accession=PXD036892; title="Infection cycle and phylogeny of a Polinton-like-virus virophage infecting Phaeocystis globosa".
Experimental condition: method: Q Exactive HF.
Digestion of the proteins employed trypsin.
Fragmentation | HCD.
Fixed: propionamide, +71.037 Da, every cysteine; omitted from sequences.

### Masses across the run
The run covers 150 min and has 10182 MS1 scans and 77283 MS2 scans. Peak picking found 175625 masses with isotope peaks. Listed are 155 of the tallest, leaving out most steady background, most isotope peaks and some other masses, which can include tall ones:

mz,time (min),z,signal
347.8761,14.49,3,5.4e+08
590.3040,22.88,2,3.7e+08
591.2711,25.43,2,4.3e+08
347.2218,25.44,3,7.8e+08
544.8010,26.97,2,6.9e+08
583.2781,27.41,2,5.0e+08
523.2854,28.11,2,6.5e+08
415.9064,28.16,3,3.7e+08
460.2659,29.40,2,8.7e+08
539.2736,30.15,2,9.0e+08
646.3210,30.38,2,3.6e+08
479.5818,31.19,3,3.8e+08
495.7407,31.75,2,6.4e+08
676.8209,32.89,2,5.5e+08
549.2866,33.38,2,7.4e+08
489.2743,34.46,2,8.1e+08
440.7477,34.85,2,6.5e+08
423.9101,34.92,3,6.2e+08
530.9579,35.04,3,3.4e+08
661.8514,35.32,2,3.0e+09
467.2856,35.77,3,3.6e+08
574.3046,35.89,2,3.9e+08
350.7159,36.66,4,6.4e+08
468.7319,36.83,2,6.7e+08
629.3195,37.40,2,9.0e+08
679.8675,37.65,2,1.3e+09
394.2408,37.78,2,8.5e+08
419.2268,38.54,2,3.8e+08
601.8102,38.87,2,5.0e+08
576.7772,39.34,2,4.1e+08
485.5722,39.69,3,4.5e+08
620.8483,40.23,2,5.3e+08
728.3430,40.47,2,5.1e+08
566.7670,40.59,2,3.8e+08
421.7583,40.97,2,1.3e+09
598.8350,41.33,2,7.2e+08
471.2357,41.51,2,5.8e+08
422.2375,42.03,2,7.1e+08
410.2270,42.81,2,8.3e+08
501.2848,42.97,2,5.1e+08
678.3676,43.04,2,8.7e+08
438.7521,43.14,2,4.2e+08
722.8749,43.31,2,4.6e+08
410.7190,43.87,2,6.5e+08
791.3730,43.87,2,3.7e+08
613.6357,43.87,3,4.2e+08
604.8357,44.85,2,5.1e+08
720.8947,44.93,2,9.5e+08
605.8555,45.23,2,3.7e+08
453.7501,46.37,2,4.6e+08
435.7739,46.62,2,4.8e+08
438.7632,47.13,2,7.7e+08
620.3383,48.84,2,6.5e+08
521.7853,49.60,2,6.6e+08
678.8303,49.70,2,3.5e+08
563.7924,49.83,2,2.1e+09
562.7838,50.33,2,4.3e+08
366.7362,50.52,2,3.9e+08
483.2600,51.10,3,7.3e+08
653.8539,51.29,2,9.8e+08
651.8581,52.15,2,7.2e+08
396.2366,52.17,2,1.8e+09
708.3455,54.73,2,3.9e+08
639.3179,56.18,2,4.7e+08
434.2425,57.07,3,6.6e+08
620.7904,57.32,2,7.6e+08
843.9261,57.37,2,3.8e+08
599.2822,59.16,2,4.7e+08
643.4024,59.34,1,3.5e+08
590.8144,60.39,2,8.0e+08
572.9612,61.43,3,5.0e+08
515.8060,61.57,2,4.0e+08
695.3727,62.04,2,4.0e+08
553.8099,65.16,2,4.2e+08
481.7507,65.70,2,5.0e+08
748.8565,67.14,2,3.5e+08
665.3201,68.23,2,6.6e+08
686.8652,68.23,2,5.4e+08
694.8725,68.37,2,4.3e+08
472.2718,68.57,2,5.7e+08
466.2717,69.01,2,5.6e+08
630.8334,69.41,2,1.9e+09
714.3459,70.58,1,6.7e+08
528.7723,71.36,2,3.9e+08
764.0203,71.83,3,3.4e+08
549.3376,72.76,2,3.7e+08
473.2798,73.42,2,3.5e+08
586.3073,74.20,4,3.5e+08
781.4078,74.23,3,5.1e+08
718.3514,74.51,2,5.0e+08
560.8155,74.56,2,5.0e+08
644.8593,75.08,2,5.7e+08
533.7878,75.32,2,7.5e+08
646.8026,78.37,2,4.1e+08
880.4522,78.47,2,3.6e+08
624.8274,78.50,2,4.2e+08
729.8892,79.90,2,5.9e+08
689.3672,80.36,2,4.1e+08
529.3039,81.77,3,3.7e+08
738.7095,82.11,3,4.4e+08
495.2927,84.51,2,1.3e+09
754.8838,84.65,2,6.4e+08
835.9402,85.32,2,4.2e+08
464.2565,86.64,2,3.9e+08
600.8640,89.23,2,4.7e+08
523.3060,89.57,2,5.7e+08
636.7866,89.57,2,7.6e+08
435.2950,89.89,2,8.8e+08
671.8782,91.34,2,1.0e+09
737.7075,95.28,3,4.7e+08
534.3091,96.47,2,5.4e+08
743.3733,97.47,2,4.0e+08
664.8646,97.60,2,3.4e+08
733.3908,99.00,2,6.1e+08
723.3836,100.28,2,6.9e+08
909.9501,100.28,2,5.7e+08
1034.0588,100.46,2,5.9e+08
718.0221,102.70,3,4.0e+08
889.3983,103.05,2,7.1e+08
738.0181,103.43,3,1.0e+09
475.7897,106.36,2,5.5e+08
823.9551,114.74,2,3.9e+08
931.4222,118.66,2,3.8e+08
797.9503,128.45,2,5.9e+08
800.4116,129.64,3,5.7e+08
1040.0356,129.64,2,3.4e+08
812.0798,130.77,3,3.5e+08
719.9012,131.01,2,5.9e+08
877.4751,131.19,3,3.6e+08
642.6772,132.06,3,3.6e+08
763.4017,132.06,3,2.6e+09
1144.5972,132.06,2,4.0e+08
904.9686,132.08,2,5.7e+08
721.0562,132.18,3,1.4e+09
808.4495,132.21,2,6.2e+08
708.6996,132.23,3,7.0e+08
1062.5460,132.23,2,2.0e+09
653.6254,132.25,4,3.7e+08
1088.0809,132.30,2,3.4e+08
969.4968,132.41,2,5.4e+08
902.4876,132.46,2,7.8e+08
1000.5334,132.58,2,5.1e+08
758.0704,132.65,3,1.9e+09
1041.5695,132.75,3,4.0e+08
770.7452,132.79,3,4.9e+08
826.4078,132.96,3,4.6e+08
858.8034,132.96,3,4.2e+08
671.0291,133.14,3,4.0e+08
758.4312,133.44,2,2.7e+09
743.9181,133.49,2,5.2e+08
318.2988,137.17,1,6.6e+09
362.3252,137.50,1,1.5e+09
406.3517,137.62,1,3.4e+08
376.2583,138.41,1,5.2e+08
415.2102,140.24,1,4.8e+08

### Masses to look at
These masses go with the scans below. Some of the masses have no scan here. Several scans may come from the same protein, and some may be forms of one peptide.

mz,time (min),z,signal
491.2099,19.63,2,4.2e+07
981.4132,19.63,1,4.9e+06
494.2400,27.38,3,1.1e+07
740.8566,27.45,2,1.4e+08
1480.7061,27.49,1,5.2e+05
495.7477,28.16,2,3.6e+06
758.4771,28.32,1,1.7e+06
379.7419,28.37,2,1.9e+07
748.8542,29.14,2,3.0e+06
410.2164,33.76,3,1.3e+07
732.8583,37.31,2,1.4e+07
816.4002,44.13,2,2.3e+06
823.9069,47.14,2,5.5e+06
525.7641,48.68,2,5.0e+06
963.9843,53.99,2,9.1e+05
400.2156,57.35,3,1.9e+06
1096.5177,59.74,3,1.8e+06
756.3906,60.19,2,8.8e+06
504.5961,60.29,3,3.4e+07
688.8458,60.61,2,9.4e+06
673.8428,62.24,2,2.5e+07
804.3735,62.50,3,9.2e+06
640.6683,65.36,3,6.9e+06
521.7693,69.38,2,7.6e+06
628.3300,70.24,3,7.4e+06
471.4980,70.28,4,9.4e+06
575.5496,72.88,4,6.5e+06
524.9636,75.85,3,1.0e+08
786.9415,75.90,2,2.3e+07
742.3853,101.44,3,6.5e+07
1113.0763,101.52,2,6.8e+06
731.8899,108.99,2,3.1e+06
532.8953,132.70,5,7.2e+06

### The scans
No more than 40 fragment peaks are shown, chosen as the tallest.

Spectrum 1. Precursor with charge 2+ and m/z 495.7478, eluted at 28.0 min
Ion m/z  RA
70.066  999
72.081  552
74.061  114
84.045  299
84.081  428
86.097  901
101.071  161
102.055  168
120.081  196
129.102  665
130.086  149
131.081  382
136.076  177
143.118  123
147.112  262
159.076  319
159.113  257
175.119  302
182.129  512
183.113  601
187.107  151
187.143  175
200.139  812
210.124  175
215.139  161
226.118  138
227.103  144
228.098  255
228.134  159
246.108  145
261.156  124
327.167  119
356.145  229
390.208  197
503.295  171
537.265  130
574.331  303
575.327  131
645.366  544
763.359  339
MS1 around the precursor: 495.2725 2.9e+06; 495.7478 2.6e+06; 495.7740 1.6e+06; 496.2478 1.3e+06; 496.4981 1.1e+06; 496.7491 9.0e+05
What it could be:
- QVPEEFNK (98%)
From: Uncharacterized protein (PANT1444_LOCUS18313, A0A7S0HYR4, Phaeocystis antarctica)
Peaks accounted for: 70.066 [imm P] | 200.139 [a2] | 129.102 [y1-H2O] | 72.081 [imm V] | 84.081 [imm K-NH3] | 763.359 [y6] | 84.045 [imm E-H2O] | 147.112 [y1] | 356.145 [int(PEE)] | 120.081 [imm F] | 210.124 [b2-H2O] | 102.055 [imm E] | 101.071 [a1] | 228.134 [b2] | 130.086 [y1-NH3] | 537.265 [y4] | 261.156 [y2]

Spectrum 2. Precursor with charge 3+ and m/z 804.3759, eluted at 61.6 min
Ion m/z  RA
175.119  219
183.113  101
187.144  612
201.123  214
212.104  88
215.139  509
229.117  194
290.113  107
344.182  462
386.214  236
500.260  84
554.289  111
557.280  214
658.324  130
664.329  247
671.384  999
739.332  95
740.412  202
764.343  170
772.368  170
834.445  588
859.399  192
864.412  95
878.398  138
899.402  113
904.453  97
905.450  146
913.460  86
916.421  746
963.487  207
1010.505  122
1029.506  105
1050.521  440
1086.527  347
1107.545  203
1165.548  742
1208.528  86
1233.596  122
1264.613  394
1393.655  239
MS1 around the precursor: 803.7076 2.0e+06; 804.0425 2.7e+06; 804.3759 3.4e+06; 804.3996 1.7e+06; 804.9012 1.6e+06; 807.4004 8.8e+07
What it could be:
- IDYKEDPNNSFGLGSNTGNPNR selected as M+2 (98%)
From: DUF6816 domain-containing protein (PANT1444_LOCUS11322, A0A7S0EST6, Phaeocystis antarctica)
Peaks accounted for: 916.421 [y9] | 1086.527 [y11] | 386.214 [y3] | 175.119 [y1] | 201.123 [a2] | 557.280 [y5] | 229.117 [b2] | 859.399 [y8] | 772.368 [y7] | 764.343 [b6] | 658.324 [y6] | 1233.596 [y12] | 899.402 [y9-NH3] | 1029.506 [y10] | 500.260 [y4]

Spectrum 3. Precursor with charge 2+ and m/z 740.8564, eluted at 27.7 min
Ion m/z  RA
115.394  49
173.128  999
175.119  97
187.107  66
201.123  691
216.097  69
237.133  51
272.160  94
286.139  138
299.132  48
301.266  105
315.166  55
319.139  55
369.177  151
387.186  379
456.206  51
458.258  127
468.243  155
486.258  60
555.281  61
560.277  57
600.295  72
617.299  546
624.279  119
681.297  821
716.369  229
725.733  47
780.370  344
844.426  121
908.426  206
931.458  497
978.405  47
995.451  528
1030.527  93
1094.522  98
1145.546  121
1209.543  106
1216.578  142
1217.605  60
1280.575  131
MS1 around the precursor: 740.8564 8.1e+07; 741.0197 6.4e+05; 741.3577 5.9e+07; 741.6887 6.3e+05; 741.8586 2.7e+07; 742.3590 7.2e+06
What it could be:
- TVADVSQVGGGSTM[Oxidation]R (99%)
From: Plasma membrane ATPase (PANT1444_LOCUS19068, A0A7S0I0Q1, Phaeocystis antarctica)
Peaks accounted for: 173.128 [a2] | 681.297 [y7] | 201.123 [b2] | 617.299 [y7-CH4SO] | 995.451 [y10] | 931.458 [y10-CH4SO] | 387.186 [b4] | 780.370 [y8] | 716.369 [y8-CH4SO] | 908.426 [y9] | 468.243 [b5-H2O] | 369.177 [b4-H2O] | 286.139 [int(VAD)] | 1280.575 [y13] | 458.258 [a5] | 844.426 [y9-CH4SO] | 1145.546 [y12-CH4SO] | 624.279 [y6] | 1209.543 [y12] | 1094.522 [y11] | 175.119 [y1] | 272.160 [b3] | 1030.527 [y11-CH4SO] | 216.097 [int(SQ)] | 187.107 [int(VS)] | 555.281 [b6-H2O] | 486.258 [b5] | 560.277 [y6-CH4SO] | 315.166 [int(VSQ)]

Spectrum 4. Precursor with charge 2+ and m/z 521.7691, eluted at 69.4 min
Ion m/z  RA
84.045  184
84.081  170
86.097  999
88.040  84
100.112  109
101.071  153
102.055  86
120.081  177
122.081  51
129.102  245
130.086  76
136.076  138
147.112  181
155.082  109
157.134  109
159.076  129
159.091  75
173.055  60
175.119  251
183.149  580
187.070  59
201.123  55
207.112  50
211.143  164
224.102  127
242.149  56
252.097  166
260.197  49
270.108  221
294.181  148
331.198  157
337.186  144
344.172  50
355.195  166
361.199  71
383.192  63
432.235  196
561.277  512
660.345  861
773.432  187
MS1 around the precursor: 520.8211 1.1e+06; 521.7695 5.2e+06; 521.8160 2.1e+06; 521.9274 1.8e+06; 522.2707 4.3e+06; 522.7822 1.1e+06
What it could be:
- DGPIVEAWR (99%)
From: Uncharacterized protein (PANT1444_LOCUS4142, A0A7S0HG40, Phaeocystis antarctica)
Peaks accounted for: 86.097 [imm L/I] | 660.345 [y5] | 183.149 [int(PI-CO)] | 561.277 [y4] | 175.119 [y1] | 270.108 [b3] | 432.235 [y3] | 773.432 [y6] | 84.045 [imm E-H2O] | 252.097 [b3-H2O] | 355.195 [a4] | 211.143 [int(PI)] | 155.082 [int(GP)] | 102.055 [imm E] | 88.040 [a1] | 159.091 [imm W] | 361.199 [y2] | 383.192 [b4] | 173.055 [b2] | 344.172 [y2-NH3]

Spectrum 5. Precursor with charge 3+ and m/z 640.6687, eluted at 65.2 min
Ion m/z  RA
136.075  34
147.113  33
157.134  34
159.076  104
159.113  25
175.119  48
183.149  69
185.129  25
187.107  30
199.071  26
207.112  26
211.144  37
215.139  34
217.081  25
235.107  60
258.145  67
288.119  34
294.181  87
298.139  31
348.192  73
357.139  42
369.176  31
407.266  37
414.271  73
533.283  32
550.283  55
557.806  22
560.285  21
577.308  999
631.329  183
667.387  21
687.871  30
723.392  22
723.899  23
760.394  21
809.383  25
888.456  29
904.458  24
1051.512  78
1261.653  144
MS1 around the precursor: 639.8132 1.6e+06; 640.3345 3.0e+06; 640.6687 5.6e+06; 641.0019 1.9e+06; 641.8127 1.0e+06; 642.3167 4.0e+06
What it could be:
- SAESVALPLYQRPSGSKE selected as M+1 (90%)
From: Uncharacterized protein (PANT1444_LOCUS19970, A0A7S0I338, Phaeocystis antarctica)
Peaks accounted for: 631.329 [y11(2+)] | 1261.653 [y11] | 159.076 [b2] | 1051.512 [y9] | 258.145 [y2-H2O] | 357.139 [b4-H2O] | 136.075 [imm Y] | 288.119 [b3] | 687.871 [y12(2+)] | 888.456 [y8] | 723.899 [y13(2+)+i] | 723.392 [y13(2+)] | 760.394 [y7]

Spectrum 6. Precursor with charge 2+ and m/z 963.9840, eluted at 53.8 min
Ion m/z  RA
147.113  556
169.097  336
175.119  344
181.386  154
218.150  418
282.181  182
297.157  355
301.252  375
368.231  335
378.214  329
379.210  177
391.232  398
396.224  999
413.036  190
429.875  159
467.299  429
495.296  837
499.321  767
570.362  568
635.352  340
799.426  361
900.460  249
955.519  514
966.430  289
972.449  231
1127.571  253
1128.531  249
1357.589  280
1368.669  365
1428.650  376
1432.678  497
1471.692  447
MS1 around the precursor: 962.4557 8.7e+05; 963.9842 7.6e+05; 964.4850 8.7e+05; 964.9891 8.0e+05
What it could be:
- [Gln->pyro-Glu]-QGKVVGM[Oxidation]TGDGVNDAPALAK (99%)
From: Plasma membrane ATPase (PANT1444_LOCUS19068, A0A7S0I0Q1, Phaeocystis antarctica)
Peaks accounted for: 396.224 [b4] | 495.296 [b5] | 499.321 [y5] | 570.362 [y6] | 147.113 [y1] | 955.519 [y10] | 1432.678 [y15] | 467.299 [a5] | 218.150 [y2] | 1428.650 [b15] | 1368.669 [y15-CH4SO] | 799.426 [y8] | 297.157 [b3] | 635.352 [b7-CH4SO] | 169.097 [int(AP)] | 368.231 [a4] | 378.214 [b4-H2O] | 1357.589 [b14] | 1127.571 [y12] | 1128.531 [b12] | 972.449 [b10] | 282.181 [int(PAL)]

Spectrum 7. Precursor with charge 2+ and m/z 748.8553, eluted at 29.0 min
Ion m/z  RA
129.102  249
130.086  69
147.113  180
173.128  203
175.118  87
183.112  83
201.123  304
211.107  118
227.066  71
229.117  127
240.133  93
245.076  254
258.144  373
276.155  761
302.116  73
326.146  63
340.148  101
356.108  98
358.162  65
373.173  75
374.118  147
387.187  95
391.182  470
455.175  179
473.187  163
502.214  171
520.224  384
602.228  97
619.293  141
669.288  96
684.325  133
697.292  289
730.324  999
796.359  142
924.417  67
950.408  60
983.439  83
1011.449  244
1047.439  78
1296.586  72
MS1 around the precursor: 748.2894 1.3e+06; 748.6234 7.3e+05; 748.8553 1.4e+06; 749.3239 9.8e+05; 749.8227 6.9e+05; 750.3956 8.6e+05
Compared with scan 3, the neutral mass is about 16.00 Da heavier. Recurring here: that scan's b2, b4 and y1. Moved by the same mass: scan 3's y7 to 697.292, y8 to 796.359, y9 to 924.417, y10 to 1011.449, y13 to 1296.586.
What it could be:
- TVADVSQVGGGSTM[Dioxidation]R (85%)
From: Plasma membrane ATPase (PANT1444_LOCUS19068, A0A7S0I0Q1, Phaeocystis antarctica)
Peaks accounted for: 201.123 [b2] | 697.292 [y7] | 1011.449 [y10] | 173.128 [a2] | 796.359 [y8] | 684.325 [b7-NH3] | 340.148 [y7-H2O(2+)] | 387.187 [b4] | 175.118 [y1] | 183.112 [b2-H2O] | 373.173 [int(ADVS)] | 1296.586 [y13] | 924.417 [y9]

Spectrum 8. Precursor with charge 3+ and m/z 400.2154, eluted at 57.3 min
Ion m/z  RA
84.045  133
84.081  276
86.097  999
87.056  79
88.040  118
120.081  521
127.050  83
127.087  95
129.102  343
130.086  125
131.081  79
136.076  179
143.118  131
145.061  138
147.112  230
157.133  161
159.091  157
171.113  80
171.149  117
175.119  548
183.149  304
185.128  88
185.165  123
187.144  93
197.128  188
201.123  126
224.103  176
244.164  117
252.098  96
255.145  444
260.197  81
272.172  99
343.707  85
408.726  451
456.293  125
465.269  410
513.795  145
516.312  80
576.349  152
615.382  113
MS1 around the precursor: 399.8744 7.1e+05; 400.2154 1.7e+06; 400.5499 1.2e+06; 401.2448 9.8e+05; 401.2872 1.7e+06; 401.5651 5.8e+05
What it could be:
- DGPIVEAWRR (90%)
From: Uncharacterized protein (PANT1444_LOCUS4142, A0A7S0HG40, Phaeocystis antarctica)
Peaks accounted for: 86.097 [imm L/I] | 175.119 [y1] | 408.726 [y6(2+)] | 465.269 [y7(2+)] | 159.091 [imm W] | 513.795 [y8(2+)] | 145.061 [a2] | 84.045 [imm E-H2O] | 88.040 [a1] | 252.098 [b3-H2O]

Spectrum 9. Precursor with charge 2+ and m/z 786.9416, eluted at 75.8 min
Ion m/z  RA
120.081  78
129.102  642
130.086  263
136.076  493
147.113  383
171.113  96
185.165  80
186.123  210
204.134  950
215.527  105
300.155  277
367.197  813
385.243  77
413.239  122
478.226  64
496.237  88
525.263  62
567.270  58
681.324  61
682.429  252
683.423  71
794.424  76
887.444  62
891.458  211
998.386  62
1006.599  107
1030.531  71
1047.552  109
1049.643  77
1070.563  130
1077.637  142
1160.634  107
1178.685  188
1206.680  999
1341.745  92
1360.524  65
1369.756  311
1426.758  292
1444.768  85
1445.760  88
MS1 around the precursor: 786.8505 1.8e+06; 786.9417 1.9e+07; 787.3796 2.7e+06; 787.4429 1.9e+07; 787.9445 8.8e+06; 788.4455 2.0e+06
What it could be:
- LGEILRPLNAEYGK (99%)
From: Photosystem II reaction center protein H (psbH, G9FIA3, Phaeocystis antarctica)
Peaks accounted for: 1206.680 [b11] | 204.134 [y2] | 367.197 [y3] | 129.102 [y1-H2O] | 136.076 [imm Y] | 147.113 [y1] | 1369.756 [b12] | 1426.758 [b13] | 300.155 [b3] | 130.086 [y1-NH3] | 682.429 [b6] | 891.458 [y8] | 186.123 [y2-H2O] | 1178.685 [a11] | 1077.637 [b10] | 413.239 [b4] | 1047.552 [y9] | 1160.634 [y10] | 1006.599 [b9] | 171.113 [b2] | 1341.745 [a12] | 496.237 [y4] | 385.243 [a4] | 1049.643 [a10] | 1030.531 [y9-NH3] | 478.226 [y4-H2O] | 525.263 [int(PLNAE)] | 681.324 [y6] | 567.270 [y5]

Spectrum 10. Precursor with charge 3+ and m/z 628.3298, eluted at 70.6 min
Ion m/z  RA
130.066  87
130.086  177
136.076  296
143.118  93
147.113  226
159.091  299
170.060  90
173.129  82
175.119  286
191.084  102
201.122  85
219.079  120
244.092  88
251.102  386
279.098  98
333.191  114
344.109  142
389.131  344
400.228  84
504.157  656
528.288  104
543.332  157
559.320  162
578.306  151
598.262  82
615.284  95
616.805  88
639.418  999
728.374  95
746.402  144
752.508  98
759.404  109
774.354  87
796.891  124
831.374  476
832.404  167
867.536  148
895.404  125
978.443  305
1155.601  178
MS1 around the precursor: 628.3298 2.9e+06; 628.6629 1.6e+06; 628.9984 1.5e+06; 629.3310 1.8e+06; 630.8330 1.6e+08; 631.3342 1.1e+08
What it could be:
- WGKNEIPEEKEPLWK (90%)
From: Plasma membrane ATPase (PANT1444_LOCUS19068, A0A7S0I0Q1, Phaeocystis antarctica)
Peaks accounted for: 159.091 [imm W] | 147.113 [y1] | 1155.601 [y9] | 130.086 [y1-NH3] | 543.332 [y4] | 578.306 [y9(2+)] | 333.191 [y2] | 615.284 [b5] | 728.374 [b6] | 598.262 [b5-NH3]

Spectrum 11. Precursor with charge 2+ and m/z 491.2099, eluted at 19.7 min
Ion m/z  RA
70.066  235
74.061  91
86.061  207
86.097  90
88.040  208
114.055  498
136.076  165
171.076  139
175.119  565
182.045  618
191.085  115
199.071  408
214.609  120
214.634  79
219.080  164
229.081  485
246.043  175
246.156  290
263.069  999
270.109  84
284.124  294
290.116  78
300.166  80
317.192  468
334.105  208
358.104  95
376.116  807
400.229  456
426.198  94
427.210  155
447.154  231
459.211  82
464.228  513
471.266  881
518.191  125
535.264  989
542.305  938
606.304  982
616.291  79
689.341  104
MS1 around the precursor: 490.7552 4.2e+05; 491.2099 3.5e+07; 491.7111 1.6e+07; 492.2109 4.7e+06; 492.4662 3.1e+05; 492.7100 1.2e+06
What it could be:
- [Acetyl]-ADM[Oxidation]AAM[Oxidation]AAR (99%)
From: Plasma membrane ATPase (PANT1444_LOCUS19068, A0A7S0I0Q1, Phaeocystis antarctica)
Peaks accounted for: 263.069 [int(DM[Oxidation])] | 535.264 [y5] | 606.304 [y6] | 542.305 [y6-CH4SO] | 471.266 [y5-CH4SO] | 376.116 [b3] | 175.119 [y1] | 464.228 [y4] | 114.055 [b1] | 229.081 [b2] | 317.192 [y3] | 400.229 [y4-CH4SO] | 246.156 [y2] | 447.154 [b4] | 334.105 [int(DM[Oxidation]A)] | 88.040 [imm D] | 86.061 [a1] | 219.080 [int(M[Oxidation]A)] | 518.191 [b5] | 191.085 [int(M[Oxidation]A-CO)] | 689.341 [y7-CH4SO] | 358.104 [b3-H2O] | 459.211 [precursor-CH4SO(2+)] | 300.166 [y3-NH3] | 290.116 [int(M[Oxidation]AA)]

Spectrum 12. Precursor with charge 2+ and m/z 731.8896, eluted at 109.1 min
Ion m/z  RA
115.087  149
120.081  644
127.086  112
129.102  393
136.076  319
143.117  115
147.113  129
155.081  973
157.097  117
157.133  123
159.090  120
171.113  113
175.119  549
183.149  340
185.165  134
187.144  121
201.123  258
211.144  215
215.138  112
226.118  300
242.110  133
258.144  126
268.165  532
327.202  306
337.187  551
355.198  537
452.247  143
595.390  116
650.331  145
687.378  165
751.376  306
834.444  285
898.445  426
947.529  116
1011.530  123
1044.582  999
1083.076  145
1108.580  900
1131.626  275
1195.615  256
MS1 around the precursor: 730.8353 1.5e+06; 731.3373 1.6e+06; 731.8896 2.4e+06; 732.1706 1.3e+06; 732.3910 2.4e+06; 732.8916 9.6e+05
What it could be:
- PGLSPIYTAVMASR (90%)
From: Plasma membrane ATPase (PANT1444_LOCUS19068, A0A7S0I0Q1, Phaeocystis antarctica)
Peaks accounted for: 155.081 [b2] | 1108.580 [y10] | 337.187 [b4-H2O] | 175.119 [y1] | 355.198 [b4] | 268.165 [b3] | 898.445 [y8] | 183.149 [int(PI-CO)] | 136.076 [imm Y] | 327.202 [a4] | 201.123 [int(LS)] | 1195.615 [y11] | 211.144 [int(PI)] | 452.247 [b5] | 258.144 [int(GLS)] | 1011.530 [y9] | 143.117 [int(GL-CO)] | 171.113 [int(GL)] | 127.086 [a2]

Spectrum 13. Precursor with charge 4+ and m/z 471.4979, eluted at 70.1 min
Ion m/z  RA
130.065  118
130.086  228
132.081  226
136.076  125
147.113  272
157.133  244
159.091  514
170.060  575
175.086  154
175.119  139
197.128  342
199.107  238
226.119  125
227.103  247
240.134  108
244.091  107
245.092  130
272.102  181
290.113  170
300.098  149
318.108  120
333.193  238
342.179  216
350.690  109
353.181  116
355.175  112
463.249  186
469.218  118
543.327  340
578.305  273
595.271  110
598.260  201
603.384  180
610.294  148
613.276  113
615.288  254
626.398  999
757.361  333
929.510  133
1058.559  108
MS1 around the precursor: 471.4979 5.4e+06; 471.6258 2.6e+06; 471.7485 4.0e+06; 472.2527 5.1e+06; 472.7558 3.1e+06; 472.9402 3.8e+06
Same neutral mass as scan 10, at another charge. Recurring here: that scan's b5, y1, y2, y4 and y9(2+).
What it could be:
- WGKNEIPEEKEPLWK (99%)
From: Plasma membrane ATPase (PANT1444_LOCUS19068, A0A7S0I0Q1, Phaeocystis antarctica)
Peaks accounted for: 159.091 [imm W] | 543.327 [y4] | 578.305 [y9(2+)] | 147.113 [y1] | 615.288 [b5] | 333.193 [y2] | 130.086 [y1-NH3] | 598.260 [b5-NH3] | 929.510 [y7] | 469.218 [b4-NH3] | 355.175 [b3-NH3] | 1058.559 [y8]

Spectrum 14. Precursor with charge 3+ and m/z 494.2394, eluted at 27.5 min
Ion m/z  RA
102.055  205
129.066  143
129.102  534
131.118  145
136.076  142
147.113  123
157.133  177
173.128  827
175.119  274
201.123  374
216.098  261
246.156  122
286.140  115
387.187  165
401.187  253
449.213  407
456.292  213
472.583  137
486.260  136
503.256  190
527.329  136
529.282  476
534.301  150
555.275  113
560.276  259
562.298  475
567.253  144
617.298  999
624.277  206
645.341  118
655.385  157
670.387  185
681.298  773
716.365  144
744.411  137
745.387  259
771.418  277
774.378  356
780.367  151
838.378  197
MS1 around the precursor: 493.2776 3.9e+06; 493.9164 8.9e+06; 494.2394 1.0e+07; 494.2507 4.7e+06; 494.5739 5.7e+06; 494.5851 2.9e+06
The same neutral mass as scan 3, in a different charge state and at about the same time. Recurring here: that scan's b2, b4, b5, y1, y6, y7 and y8.
What it could be:
- TVADVSQVGGGSTM[Oxidation]R (99%)
From: Plasma membrane ATPase (PANT1444_LOCUS19068, A0A7S0I0Q1, Phaeocystis antarctica)
Peaks accounted for: 617.298 [y7-CH4SO] | 173.128 [a2] | 681.298 [y7] | 201.123 [b2] | 175.119 [y1] | 560.276 [y6-CH4SO] | 624.277 [y6] | 503.256 [y5-CH4SO] | 387.187 [b4] | 780.367 [y8] | 716.365 [y8-CH4SO] | 567.253 [y5] | 486.260 [b5] | 286.140 [int(VAD)] | 555.275 [b6-H2O]

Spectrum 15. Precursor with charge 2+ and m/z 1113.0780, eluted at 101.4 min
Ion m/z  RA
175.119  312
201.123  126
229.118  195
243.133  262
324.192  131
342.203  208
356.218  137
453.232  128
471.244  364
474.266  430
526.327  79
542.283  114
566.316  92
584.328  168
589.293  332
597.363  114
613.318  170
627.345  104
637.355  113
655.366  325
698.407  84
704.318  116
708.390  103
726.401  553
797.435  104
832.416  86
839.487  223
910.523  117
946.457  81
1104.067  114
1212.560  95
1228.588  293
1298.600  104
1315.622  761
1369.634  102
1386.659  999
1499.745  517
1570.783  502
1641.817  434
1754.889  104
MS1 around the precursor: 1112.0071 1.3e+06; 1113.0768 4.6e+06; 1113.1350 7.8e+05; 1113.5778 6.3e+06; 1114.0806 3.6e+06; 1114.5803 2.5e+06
What it could be:
- EVLELAALASNPANKDDAIDR (99%)
From: Plasma membrane ATPase (PANT1444_LOCUS19068, A0A7S0I0Q1, Phaeocystis antarctica)
Peaks accounted for: 1386.659 [y13] | 1315.622 [y12] | 726.401 [b7] | 1499.745 [y14] | 1570.783 [y15] | 1641.817 [y16] | 474.266 [y4] | 471.244 [b4] | 589.293 [y5] | 655.366 [b6] | 175.119 [y1] | 1228.588 [y11] | 243.133 [int(LE)] | 839.487 [b8] | 342.203 [b3] | 229.118 [b2] | 584.328 [b5] | 356.218 [int(LEL)] | 324.192 [b3-H2O] | 453.232 [b4-H2O] | 201.123 [a2] | 910.523 [b9] | 704.318 [y6] | 1104.067 [precursor-H2O(2+)] | 637.355 [b6-H2O] | 1754.889 [y17] | 1298.600 [y12-NH3] | 708.390 [b7-H2O] | 1369.634 [y13-NH3] | 566.316 [b5-H2O] | 832.416 [y7] | 698.407 [a7] | 946.457 [y8]

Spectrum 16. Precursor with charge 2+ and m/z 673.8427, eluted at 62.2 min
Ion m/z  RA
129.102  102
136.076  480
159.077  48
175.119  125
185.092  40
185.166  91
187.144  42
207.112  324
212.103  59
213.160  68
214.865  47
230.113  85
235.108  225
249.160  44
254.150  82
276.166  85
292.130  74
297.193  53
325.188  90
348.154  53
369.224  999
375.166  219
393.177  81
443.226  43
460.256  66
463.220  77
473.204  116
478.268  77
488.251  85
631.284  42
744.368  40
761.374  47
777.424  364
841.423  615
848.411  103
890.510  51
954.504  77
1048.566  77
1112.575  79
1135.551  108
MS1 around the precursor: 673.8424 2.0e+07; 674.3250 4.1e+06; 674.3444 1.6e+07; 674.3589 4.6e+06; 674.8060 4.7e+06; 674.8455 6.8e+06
What it could be:
- YAGTLPIM[Oxidation]DPPR (99%)
From: Plasma membrane ATPase (PANT1444_LOCUS19068, A0A7S0I0Q1, Phaeocystis antarctica)
Peaks accounted for: 369.224 [y3] | 841.423 [y7] | 136.076 [imm Y] | 777.424 [y7-CH4SO] | 207.112 [a2] | 235.108 [b2] | 375.166 [b4-H2O] | 175.119 [y1] | 473.204 [int(PIM[Oxidation]D)] | 230.113 [int(AGT)] | 488.251 [b5-H2O] | 393.177 [b4] | 1112.575 [y10] | 954.504 [y8] | 292.130 [b3] | 212.103 [int(AGT-H2O)] | 890.510 [y8-CH4SO] | 159.077 [int(GT)] | 631.284 [y5] | 744.368 [y6]

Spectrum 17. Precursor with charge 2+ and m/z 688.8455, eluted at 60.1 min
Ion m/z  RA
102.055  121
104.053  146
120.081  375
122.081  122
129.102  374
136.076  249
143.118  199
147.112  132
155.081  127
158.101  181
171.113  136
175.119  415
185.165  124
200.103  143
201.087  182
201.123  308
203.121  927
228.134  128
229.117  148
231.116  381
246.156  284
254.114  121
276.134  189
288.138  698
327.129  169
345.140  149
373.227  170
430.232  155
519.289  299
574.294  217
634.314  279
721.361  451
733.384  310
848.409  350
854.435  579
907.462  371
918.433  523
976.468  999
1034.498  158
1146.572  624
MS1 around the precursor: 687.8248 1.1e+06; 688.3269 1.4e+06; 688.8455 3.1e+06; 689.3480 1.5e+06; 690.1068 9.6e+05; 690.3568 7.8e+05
What it could be:
- MVGLGADVDTAATR (99%)
From: Plasma membrane ATPase (PANT1444_LOCUS19068, A0A7S0I0Q1, Phaeocystis antarctica)
Peaks accounted for: 976.468 [y10] | 203.121 [a2] | 288.138 [b3] | 1146.572 [y12] | 175.119 [y1] | 231.116 [b2] | 848.409 [y8] | 733.384 [y7] | 519.289 [y5] | 634.314 [y6] | 143.118 [int(GL-CO)] | 104.053 [imm M] | 171.113 [int(GL)] | 228.134 [int(GLG)]

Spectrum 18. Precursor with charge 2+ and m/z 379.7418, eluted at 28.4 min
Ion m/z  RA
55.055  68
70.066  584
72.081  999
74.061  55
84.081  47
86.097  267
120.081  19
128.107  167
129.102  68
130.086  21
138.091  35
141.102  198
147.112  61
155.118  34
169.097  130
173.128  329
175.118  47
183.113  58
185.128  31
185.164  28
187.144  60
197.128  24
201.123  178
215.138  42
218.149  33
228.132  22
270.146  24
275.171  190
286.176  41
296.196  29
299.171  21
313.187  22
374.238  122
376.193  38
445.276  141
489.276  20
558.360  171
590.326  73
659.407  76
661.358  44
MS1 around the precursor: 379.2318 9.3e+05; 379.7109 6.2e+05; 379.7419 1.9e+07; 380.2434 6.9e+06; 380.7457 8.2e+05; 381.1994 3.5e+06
What it could be:
- VTLAVGAK (99%)
From: Plasma membrane ATPase (PANT1444_LOCUS19068, A0A7S0I0Q1, Phaeocystis antarctica)
Peaks accounted for: 72.081 [imm V] | 173.128 [a2] | 86.097 [imm L/I] | 275.171 [y3] | 201.123 [b2] | 558.360 [y6] | 445.276 [y5] | 374.238 [y4] | 659.407 [y7] | 129.102 [y1-H2O] | 147.112 [y1] | 187.144 [int(TL-CO)] | 183.113 [b2-H2O] | 74.061 [imm T] | 84.081 [imm K-NH3] | 215.138 [int(TL)] | 286.176 [int(TLA)] | 218.149 [y2] | 185.128 [int(LA)] | 296.196 [b3-H2O] | 197.128 [int(TL-H2O)] | 228.132 [int(AVG)] | 130.086 [y1-NH3] | 299.171 [int(AVGA)]

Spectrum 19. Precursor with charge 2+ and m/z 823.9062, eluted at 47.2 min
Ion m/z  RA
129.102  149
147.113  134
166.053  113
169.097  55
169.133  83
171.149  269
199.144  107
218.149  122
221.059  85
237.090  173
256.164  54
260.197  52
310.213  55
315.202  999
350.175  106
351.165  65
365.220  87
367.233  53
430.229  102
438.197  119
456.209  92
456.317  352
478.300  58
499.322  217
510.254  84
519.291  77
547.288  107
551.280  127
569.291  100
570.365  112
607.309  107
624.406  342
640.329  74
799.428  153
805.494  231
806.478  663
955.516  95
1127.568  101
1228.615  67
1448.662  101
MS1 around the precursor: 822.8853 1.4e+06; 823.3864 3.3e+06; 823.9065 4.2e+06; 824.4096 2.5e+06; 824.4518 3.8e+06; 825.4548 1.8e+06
Compared with scan 6, this peptide measures about 280.16 Da lighter. The peaks in common include that scan's y1, y2, y5, y6, y8, y10 and y12.
What it could be:
- VVGM[Dioxidation]TGDGVNDAPALAK (90%)
From: Plasma membrane ATPase (PANT1444_LOCUS19068, A0A7S0I0Q1, Phaeocystis antarctica)
Peaks accounted for: 171.149 [a2] | 499.322 [y5] | 799.428 [y8] | 129.102 [y1-H2O] | 147.113 [y1] | 218.149 [y2] | 570.365 [y6] | 199.144 [b2] | 1127.568 [y12] | 1448.662 [y15] | 955.516 [y10] | 1228.615 [y13] | 256.164 [b3]

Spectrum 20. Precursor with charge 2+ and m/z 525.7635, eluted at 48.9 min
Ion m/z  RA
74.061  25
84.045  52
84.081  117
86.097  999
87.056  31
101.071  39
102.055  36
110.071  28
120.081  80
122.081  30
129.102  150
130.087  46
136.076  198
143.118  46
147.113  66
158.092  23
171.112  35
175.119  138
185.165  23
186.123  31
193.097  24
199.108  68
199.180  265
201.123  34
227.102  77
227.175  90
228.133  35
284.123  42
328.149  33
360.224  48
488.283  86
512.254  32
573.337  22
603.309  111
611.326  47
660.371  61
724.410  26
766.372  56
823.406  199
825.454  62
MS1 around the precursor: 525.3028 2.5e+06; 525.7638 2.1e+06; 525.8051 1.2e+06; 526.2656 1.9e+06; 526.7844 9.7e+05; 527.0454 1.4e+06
What it could be:
- GGLGYDAIER (99%)
From: DUF6816 domain-containing protein (PANT1444_LOCUS11322, A0A7S0EST6, Phaeocystis antarctica)
Peaks accounted for: 86.097 [imm L/I] | 136.076 [imm Y] | 175.119 [y1] | 603.309 [y5] | 488.283 [y4] | 766.372 [y6] | 84.045 [imm E-H2O] | 143.118 [int(GL-CO)] | 102.055 [imm E] | 171.112 [int(GL)] | 228.133 [b3] | 87.056 [a2] | 158.092 [y1-NH3]

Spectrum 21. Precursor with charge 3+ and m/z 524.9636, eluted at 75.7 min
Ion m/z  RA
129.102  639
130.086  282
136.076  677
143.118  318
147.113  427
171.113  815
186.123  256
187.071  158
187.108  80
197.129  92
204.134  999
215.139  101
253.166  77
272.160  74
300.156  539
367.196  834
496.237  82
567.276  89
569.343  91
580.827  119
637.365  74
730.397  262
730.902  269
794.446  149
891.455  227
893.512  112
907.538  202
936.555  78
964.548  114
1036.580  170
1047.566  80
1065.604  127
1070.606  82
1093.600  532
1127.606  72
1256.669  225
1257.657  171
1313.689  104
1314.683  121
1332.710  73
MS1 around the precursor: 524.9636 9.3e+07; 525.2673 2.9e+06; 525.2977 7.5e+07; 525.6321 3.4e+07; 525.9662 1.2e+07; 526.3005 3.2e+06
The same neutral mass as scan 9, at another charge and at about the same time. Shared peaks include that scan's b3, y1, y2, y3, y4, y5, y8 and y9.
What it could be:
- LGEILRPLNAEYGK (99%)
From: Photosystem II reaction center protein H (psbH, G9FIA3, Phaeocystis antarctica)
Peaks accounted for: 204.134 [y2] | 367.196 [y3] | 171.113 [b2] | 136.076 [imm Y] | 129.102 [y1-H2O] | 300.156 [b3] | 147.113 [y1] | 143.118 [a2] | 130.086 [y1-NH3] | 730.902 [y13(2+)+i] | 730.397 [y13(2+)] | 186.123 [y2-H2O] | 891.455 [y8] | 187.071 [int(GE)] | 580.827 [y10(2+)] | 567.276 [y5] | 496.237 [y4] | 187.108 [y2-NH3] | 1047.566 [y9] | 637.365 [y11(2+)] | 272.160 [a3]

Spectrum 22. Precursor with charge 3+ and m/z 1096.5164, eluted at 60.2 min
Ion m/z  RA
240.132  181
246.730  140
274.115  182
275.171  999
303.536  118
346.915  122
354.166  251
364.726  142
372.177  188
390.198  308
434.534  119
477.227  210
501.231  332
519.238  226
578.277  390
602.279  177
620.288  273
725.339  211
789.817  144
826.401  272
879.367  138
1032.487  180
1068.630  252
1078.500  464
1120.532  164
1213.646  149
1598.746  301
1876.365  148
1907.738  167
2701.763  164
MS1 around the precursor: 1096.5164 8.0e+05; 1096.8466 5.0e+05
What it could be: none found

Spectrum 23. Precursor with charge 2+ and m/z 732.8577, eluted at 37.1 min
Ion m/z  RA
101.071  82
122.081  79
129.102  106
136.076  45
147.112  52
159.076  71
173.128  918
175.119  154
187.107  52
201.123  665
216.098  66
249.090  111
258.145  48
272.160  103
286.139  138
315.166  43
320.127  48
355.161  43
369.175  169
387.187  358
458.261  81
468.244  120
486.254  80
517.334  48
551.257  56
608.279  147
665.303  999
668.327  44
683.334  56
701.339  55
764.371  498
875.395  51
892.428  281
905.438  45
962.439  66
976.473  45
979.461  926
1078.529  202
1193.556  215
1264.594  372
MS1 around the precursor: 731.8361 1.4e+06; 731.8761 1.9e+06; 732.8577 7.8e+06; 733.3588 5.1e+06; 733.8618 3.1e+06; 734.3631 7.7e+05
Against scan 14, this peptide measures about 16.00 Da lighter. Recurring here: that scan's b2, b4, b5 and y1. Moved by the same mass: that scan's y5 to 551.257, y6 to 608.279, y7 to 665.303, y8 to 764.371.
What it could be:
- TVADVSQVGGGSTMR (99%)
From: Plasma membrane ATPase (PANT1444_LOCUS19068, A0A7S0I0Q1, Phaeocystis antarctica)
Peaks accounted for: 665.303 [y7] | 979.461 [y10] | 173.128 [a2] | 201.123 [b2] | 764.371 [y8] | 1264.594 [y13] | 387.187 [b4] | 892.428 [y9] | 1193.556 [y12] | 1078.529 [y11] | 369.175 [b4-H2O] | 175.119 [y1] | 608.279 [y6] | 286.139 [int(VAD)] | 468.244 [b5-H2O] | 272.160 [b3] | 101.071 [imm Q] | 458.261 [a5] | 486.254 [b5] | 216.098 [int(SQ)] | 962.439 [y10-NH3] | 683.334 [b7-H2O] | 551.257 [y5] | 701.339 [b7] | 187.107 [int(VS)] | 875.395 [y9-NH3] | 320.127 [int(STM)] | 315.166 [int(VSQ)]

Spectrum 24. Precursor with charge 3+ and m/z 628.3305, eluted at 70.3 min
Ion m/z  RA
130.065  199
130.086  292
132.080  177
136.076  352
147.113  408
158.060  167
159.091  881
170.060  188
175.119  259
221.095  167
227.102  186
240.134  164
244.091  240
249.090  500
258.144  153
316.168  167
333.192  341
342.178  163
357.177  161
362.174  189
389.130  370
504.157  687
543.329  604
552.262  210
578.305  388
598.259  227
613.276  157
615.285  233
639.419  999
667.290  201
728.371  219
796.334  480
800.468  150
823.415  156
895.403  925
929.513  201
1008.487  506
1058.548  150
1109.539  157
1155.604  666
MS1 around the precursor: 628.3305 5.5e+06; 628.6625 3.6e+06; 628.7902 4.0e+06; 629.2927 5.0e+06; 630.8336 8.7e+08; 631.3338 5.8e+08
The same precursor as scan 10 and at about the same time. The peaks in common include scan 10's b5, b6, y1, y2, y4, y9 and y9(2+).
What it could be:
- WGKNEIPEEKEPLWK (99%)
From: Plasma membrane ATPase (PANT1444_LOCUS19068, A0A7S0I0Q1, Phaeocystis antarctica)
Peaks accounted for: 159.091 [imm W] | 1155.604 [y9] | 543.329 [y4] | 147.113 [y1] | 578.305 [y9(2+)] | 333.192 [y2] | 130.086 [y1-NH3] | 615.285 [b5] | 598.259 [b5-NH3] | 728.371 [b6] | 929.513 [y7] | 316.168 [y2-NH3] | 357.177 [int(NEI)] | 1058.548 [y8] | 800.468 [y6]

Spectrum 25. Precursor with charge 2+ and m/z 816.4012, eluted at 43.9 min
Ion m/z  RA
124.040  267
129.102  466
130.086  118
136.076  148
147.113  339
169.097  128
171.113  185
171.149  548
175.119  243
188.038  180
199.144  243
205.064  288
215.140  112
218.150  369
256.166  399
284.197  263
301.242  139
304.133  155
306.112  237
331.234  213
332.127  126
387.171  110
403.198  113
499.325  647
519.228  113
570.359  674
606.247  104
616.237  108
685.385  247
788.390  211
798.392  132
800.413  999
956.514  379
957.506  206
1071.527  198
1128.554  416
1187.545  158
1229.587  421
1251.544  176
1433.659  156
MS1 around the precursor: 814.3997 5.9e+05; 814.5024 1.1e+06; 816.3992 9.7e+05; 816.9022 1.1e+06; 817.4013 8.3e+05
Compared with scan 19, the neutral mass is about 15.01 Da lighter. Shared peaks include that scan's b2, b3, y1, y2, y5 and y6. Moved by the same mass: that scan's y15 to 1433.659.
What it could be:
- VVGM[Oxidation]TGDGVN[Deamidated]DAPALAK (99%)
From: Plasma membrane ATPase (PANT1444_LOCUS19068, A0A7S0I0Q1, Phaeocystis antarctica)
Peaks accounted for: 800.413 [y8] | 570.359 [y6] | 499.325 [y5] | 171.149 [a2] | 129.102 [y1-H2O] | 1229.587 [y13] | 1128.554 [y12] | 256.166 [b3] | 956.514 [y10] | 218.150 [y2] | 147.113 [y1] | 205.064 [int(GM[Oxidation])] | 685.385 [y7] | 199.144 [b2] | 306.112 [int(GM[Oxidation]T)] | 331.234 [y3] | 1071.527 [y11] | 1433.659 [y15] | 304.133 [int(VGM[Oxidation])] | 169.097 [int(AP)] | 130.086 [y1-NH3] | 403.198 [b4]

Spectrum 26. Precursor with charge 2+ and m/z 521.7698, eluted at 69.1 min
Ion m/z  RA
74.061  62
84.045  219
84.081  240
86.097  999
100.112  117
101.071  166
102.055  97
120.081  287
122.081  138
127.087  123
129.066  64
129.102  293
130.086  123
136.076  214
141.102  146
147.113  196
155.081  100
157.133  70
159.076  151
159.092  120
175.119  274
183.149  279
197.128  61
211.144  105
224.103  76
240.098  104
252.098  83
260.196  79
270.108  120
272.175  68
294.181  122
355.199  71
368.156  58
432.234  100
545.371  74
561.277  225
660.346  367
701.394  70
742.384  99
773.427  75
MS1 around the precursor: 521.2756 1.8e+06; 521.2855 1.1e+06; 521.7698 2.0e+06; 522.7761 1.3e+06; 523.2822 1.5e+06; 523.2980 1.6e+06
The same precursor as scan 4 and at about the same time. Recurring here: scan 4's b3, y1, y3, y4, y5 and y6.
What it could be:
- DGPIVEAWR (99%)
From: Uncharacterized protein (PANT1444_LOCUS4142, A0A7S0HG40, Phaeocystis antarctica)
Peaks accounted for: 86.097 [imm L/I] | 660.346 [y5] | 175.119 [y1] | 561.277 [y4] | 84.045 [imm E-H2O] | 270.108 [b3] | 159.092 [imm W] | 432.234 [y3] | 102.055 [imm E] | 252.098 [b3-H2O] | 773.427 [y6]

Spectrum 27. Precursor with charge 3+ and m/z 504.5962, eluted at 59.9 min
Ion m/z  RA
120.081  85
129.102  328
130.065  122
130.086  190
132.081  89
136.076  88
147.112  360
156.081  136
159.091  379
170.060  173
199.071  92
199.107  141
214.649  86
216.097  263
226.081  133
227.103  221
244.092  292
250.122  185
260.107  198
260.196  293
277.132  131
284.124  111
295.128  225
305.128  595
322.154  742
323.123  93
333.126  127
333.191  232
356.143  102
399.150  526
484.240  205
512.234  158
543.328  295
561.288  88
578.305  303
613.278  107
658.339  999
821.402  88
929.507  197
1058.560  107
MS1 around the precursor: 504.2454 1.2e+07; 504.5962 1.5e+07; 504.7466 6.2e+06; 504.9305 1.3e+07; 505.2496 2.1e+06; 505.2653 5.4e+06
Against scan 13, this peptide measures about 371.20 Da lighter. Shared peaks include that scan's y1, y2, y4, y7 and y9(2+). Shifted by that mass: scan 13's b5 to 244.092 (b2 here).
What it could be:
- NEIPEEKEPLWK (99%)
From: Plasma membrane ATPase (PANT1444_LOCUS19068, A0A7S0I0Q1, Phaeocystis antarctica)
Peaks accounted for: 159.091 [imm W] | 147.112 [y1] | 129.102 [y1-H2O] | 578.305 [y9(2+)] | 543.328 [y4] | 244.092 [b2] | 216.097 [a2] | 333.191 [y2] | 484.240 [int(PEEK)] | 929.507 [y7] | 130.086 [y1-NH3] | 226.081 [b2-H2O] | 613.278 [int(PEEKE)] | 356.143 [int(PEE)]

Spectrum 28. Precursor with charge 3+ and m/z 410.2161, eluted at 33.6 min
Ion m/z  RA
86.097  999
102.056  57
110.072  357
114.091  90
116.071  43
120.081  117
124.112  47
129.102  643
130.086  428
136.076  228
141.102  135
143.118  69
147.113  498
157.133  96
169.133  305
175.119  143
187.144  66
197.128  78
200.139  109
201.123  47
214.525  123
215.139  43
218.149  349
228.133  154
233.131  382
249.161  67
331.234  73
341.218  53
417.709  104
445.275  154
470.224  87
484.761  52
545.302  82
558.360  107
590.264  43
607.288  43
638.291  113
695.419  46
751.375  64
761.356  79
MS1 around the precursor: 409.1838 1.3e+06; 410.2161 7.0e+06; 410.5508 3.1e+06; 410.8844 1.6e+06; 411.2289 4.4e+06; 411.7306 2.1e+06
What it could be:
- M[Oxidation]ITGDHLNIAK (99%)
From: Plasma membrane ATPase (PANT1444_LOCUS19068, A0A7S0I0Q1, Phaeocystis antarctica)
Peaks accounted for: 86.097 [imm L/I] | 129.102 [y1-H2O] | 147.113 [y1] | 130.086 [y1-NH3] | 233.131 [a2] | 110.072 [imm H] | 218.149 [y2] | 445.275 [y4] | 228.133 [int(LN)] | 200.139 [y2-H2O] | 558.360 [y5] | 470.224 [b5-CH4SO] | 197.128 [b2-CH4SO] | 331.234 [y3] | 187.144 [int(IT-CO)] | 341.218 [int(LNI)] | 484.761 [y9(2+)] | 201.123 [y2-NH3] | 695.419 [y6] | 215.139 [int(IT)]

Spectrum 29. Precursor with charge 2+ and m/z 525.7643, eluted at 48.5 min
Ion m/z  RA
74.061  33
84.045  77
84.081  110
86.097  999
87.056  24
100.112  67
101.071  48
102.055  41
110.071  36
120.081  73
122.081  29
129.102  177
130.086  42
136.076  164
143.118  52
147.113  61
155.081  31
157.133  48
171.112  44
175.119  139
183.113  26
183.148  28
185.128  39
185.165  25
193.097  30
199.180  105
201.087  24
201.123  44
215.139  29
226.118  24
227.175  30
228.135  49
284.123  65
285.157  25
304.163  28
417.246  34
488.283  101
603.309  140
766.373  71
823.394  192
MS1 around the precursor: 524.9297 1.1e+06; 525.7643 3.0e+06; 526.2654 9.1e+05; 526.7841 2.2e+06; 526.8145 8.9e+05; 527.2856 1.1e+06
Same precursor as scan 20 and at about the same time. The peaks in common include scan 20's b3, y1, y4, y5 and y6.
What it could be:
- GGLGYDAIER (99%)
From: DUF6816 domain-containing protein (PANT1444_LOCUS11322, A0A7S0EST6, Phaeocystis antarctica)
Peaks accounted for: 86.097 [imm L/I] | 823.394 [y7] | 136.076 [imm Y] | 603.309 [y5] | 175.119 [y1] | 488.283 [y4] | 84.045 [imm E-H2O] | 766.373 [y6] | 143.118 [int(GL-CO)] | 228.135 [b3] | 157.133 [int(AI-CO)] | 171.112 [int(GL)] | 102.055 [imm E] | 185.128 [int(AI)] | 417.246 [y3] | 304.163 [y2] | 285.157 [b4] | 87.056 [a2]

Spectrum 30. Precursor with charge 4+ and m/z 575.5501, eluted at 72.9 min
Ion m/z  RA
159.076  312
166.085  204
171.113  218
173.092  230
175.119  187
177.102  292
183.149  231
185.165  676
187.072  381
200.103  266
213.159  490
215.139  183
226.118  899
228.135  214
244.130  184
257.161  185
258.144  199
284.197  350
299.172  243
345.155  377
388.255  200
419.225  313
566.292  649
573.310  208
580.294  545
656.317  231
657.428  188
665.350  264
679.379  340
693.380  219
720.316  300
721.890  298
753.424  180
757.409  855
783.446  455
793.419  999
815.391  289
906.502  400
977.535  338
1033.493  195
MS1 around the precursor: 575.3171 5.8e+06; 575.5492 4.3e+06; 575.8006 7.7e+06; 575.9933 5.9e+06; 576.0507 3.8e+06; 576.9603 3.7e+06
What it could be:
- ADGFAQVM[Oxidation]PTDKHEVVAVLQK (60%)
From: Plasma membrane ATPase (PANT1444_LOCUS19068, A0A7S0I0Q1, Phaeocystis antarctica), if the peptide is right
Peaks accounted for: 187.072 [b2] | 159.076 [a2] | 388.255 [y3] | 258.144 [y2-NH3] | 657.428 [y6] | 257.161 [y2-H2O]

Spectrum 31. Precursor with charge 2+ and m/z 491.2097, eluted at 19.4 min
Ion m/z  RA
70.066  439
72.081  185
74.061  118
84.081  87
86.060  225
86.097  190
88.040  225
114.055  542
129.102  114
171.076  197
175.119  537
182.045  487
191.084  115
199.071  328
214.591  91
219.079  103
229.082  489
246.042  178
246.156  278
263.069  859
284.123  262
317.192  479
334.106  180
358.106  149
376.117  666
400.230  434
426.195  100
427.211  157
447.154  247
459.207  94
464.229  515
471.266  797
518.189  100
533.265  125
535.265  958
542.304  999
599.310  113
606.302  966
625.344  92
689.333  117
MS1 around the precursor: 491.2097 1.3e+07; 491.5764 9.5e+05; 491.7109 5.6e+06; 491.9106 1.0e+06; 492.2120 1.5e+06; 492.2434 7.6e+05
The same precursor as scan 11 and at about the same time. The peaks in common include scan 11's b4, b5, y1, y2, y3, y4, y5 and y6.
What it could be:
- [Acetyl]-ADM[Oxidation]AAM[Oxidation]AAR (99%)
From: Plasma membrane ATPase (PANT1444_LOCUS19068, A0A7S0I0Q1, Phaeocystis antarctica)
Peaks accounted for: 542.304 [y6-CH4SO] | 606.302 [y6] | 535.265 [y5] | 263.069 [int(DM[Oxidation])] | 471.266 [y5-CH4SO] | 376.117 [b3] | 114.055 [b1] | 175.119 [y1] | 464.229 [y4] | 229.082 [b2] | 317.192 [y3] | 400.230 [y4-CH4SO] | 246.156 [y2] | 447.154 [b4] | 88.040 [imm D] | 86.060 [a1] | 334.106 [int(DM[Oxidation]A)] | 358.106 [b3-H2O] | 191.084 [int(M[Oxidation]A-CO)] | 219.079 [int(M[Oxidation]A)] | 518.189 [b5] | 459.207 [precursor-CH4SO(2+)]

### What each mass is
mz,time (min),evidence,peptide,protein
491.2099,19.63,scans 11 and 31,[Acetyl]-ADM[Oxidation]AAM[Oxidation]AAR,Plasma membrane ATPase (A0A7S0I0Q1)
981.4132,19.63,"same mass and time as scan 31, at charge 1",[Acetyl]-ADM[Oxidation]AAM[Oxidation]AAR,Plasma membrane ATPase (A0A7S0I0Q1)
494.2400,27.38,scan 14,TVADVSQVGGGSTM[Oxidation]R,Plasma membrane ATPase (A0A7S0I0Q1)
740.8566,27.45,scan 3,TVADVSQVGGGSTM[Oxidation]R,Plasma membrane ATPase (A0A7S0I0Q1)
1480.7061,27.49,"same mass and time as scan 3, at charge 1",TVADVSQVGGGSTM[Oxidation]R,Plasma membrane ATPase (A0A7S0I0Q1)
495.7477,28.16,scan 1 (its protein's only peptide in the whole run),QVPEEFNK,Uncharacterized protein (A0A7S0HYR4) (rests on one peptide)
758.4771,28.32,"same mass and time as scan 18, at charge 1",VTLAVGAK,Plasma membrane ATPase (A0A7S0I0Q1)
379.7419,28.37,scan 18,VTLAVGAK,Plasma membrane ATPase (A0A7S0I0Q1)
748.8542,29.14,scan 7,TVADVSQVGGGSTM[Dioxidation]R,Plasma membrane ATPase (A0A7S0I0Q1)
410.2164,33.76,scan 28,M[Oxidation]ITGDHLNIAK,Plasma membrane ATPase (A0A7S0I0Q1)
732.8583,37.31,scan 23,TVADVSQVGGGSTMR,Plasma membrane ATPase (A0A7S0I0Q1)
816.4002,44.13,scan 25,VVGM[Oxidation]TGDGVN[Deamidated]DAPALAK,Plasma membrane ATPase (A0A7S0I0Q1)
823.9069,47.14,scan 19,VVGM[Dioxidation]TGDGVNDAPALAK,Plasma membrane ATPase (A0A7S0I0Q1)
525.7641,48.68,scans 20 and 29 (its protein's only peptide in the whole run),GGLGYDAIER,DUF6816 domain-containing protein (A0A7S0EST6) (rests on one peptide)
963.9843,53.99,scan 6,[Gln->pyro-Glu]-QGKVVGM[Oxidation]TGDGVNDAPALAK,Plasma membrane ATPase (A0A7S0I0Q1)
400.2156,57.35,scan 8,DGPIVEAWRR,Uncharacterized protein (A0A7S0HG40)
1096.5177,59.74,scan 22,not assigned,-
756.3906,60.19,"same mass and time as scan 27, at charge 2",NEIPEEKEPLWK,Plasma membrane ATPase (A0A7S0I0Q1)
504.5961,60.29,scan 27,NEIPEEKEPLWK,Plasma membrane ATPase (A0A7S0I0Q1)
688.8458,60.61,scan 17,MVGLGADVDTAATR,Plasma membrane ATPase (A0A7S0I0Q1)
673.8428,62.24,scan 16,YAGTLPIM[Oxidation]DPPR,Plasma membrane ATPase (A0A7S0I0Q1)
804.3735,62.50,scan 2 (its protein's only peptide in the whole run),IDYKEDPNNSFGLGSNTGNPNR selected as M+2,DUF6816 domain-containing protein (A0A7S0EST6) (rests on one peptide)
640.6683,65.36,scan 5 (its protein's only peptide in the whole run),SAESVALPLYQRPSGSKE selected as M+1,Uncharacterized protein (A0A7S0I338) (rests on one peptide)
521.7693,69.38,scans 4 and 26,DGPIVEAWR,Uncharacterized protein (A0A7S0HG40)
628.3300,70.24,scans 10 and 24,WGKNEIPEEKEPLWK,Plasma membrane ATPase (A0A7S0I0Q1)
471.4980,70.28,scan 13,WGKNEIPEEKEPLWK,Plasma membrane ATPase (A0A7S0I0Q1)
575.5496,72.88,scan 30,ADGFAQVM[Oxidation]PTDKHEVVAVLQK (uncertain),"Plasma membrane ATPase (A0A7S0I0Q1), if the peptide is right"
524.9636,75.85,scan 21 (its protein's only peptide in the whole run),LGEILRPLNAEYGK,psbH (rests on one peptide)
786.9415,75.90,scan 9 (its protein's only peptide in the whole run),LGEILRPLNAEYGK,psbH (rests on one peptide)
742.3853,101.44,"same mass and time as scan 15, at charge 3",EVLELAALASNPANKDDAIDR,Plasma membrane ATPase (A0A7S0I0Q1)
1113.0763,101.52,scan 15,EVLELAALASNPANKDDAIDR,Plasma membrane ATPase (A0A7S0I0Q1)
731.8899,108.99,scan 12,PGLSPIYTAVMASR,Plasma membrane ATPase (A0A7S0I0Q1)
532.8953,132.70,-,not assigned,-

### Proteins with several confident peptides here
- Scans 2, 20 and 29: 2 peptides of DUF6816 domain-containing protein (PANT1444_LOCUS11322, A0A7S0EST6, Phaeocystis antarctica). These scans cover residues 164-195 of its 265 residues.
- Scans 3, 6, 7, 10, 11, 12, 13, 14, 15, 16, 17, 18, 19, 23, 24, 25, 27, 28 and 31: 12 peptides of Plasma membrane ATPase (PANT1444_LOCUS19068, A0A7S0I0Q1, Phaeocystis antarctica). These scans cover residues 2-10, 39-53, 293-300, 354-374, 383-396, 416-430, 491-502, 521-531, 584-603 and 628-641 of its 894 residues. Scan 30 may belong here too.
- Scans 4, 8 and 26: 2 peptides of Uncharacterized protein (PANT1444_LOCUS4142, A0A7S0HG40, Phaeocystis antarctica). These scans cover residues 239-248 of its 271 residues.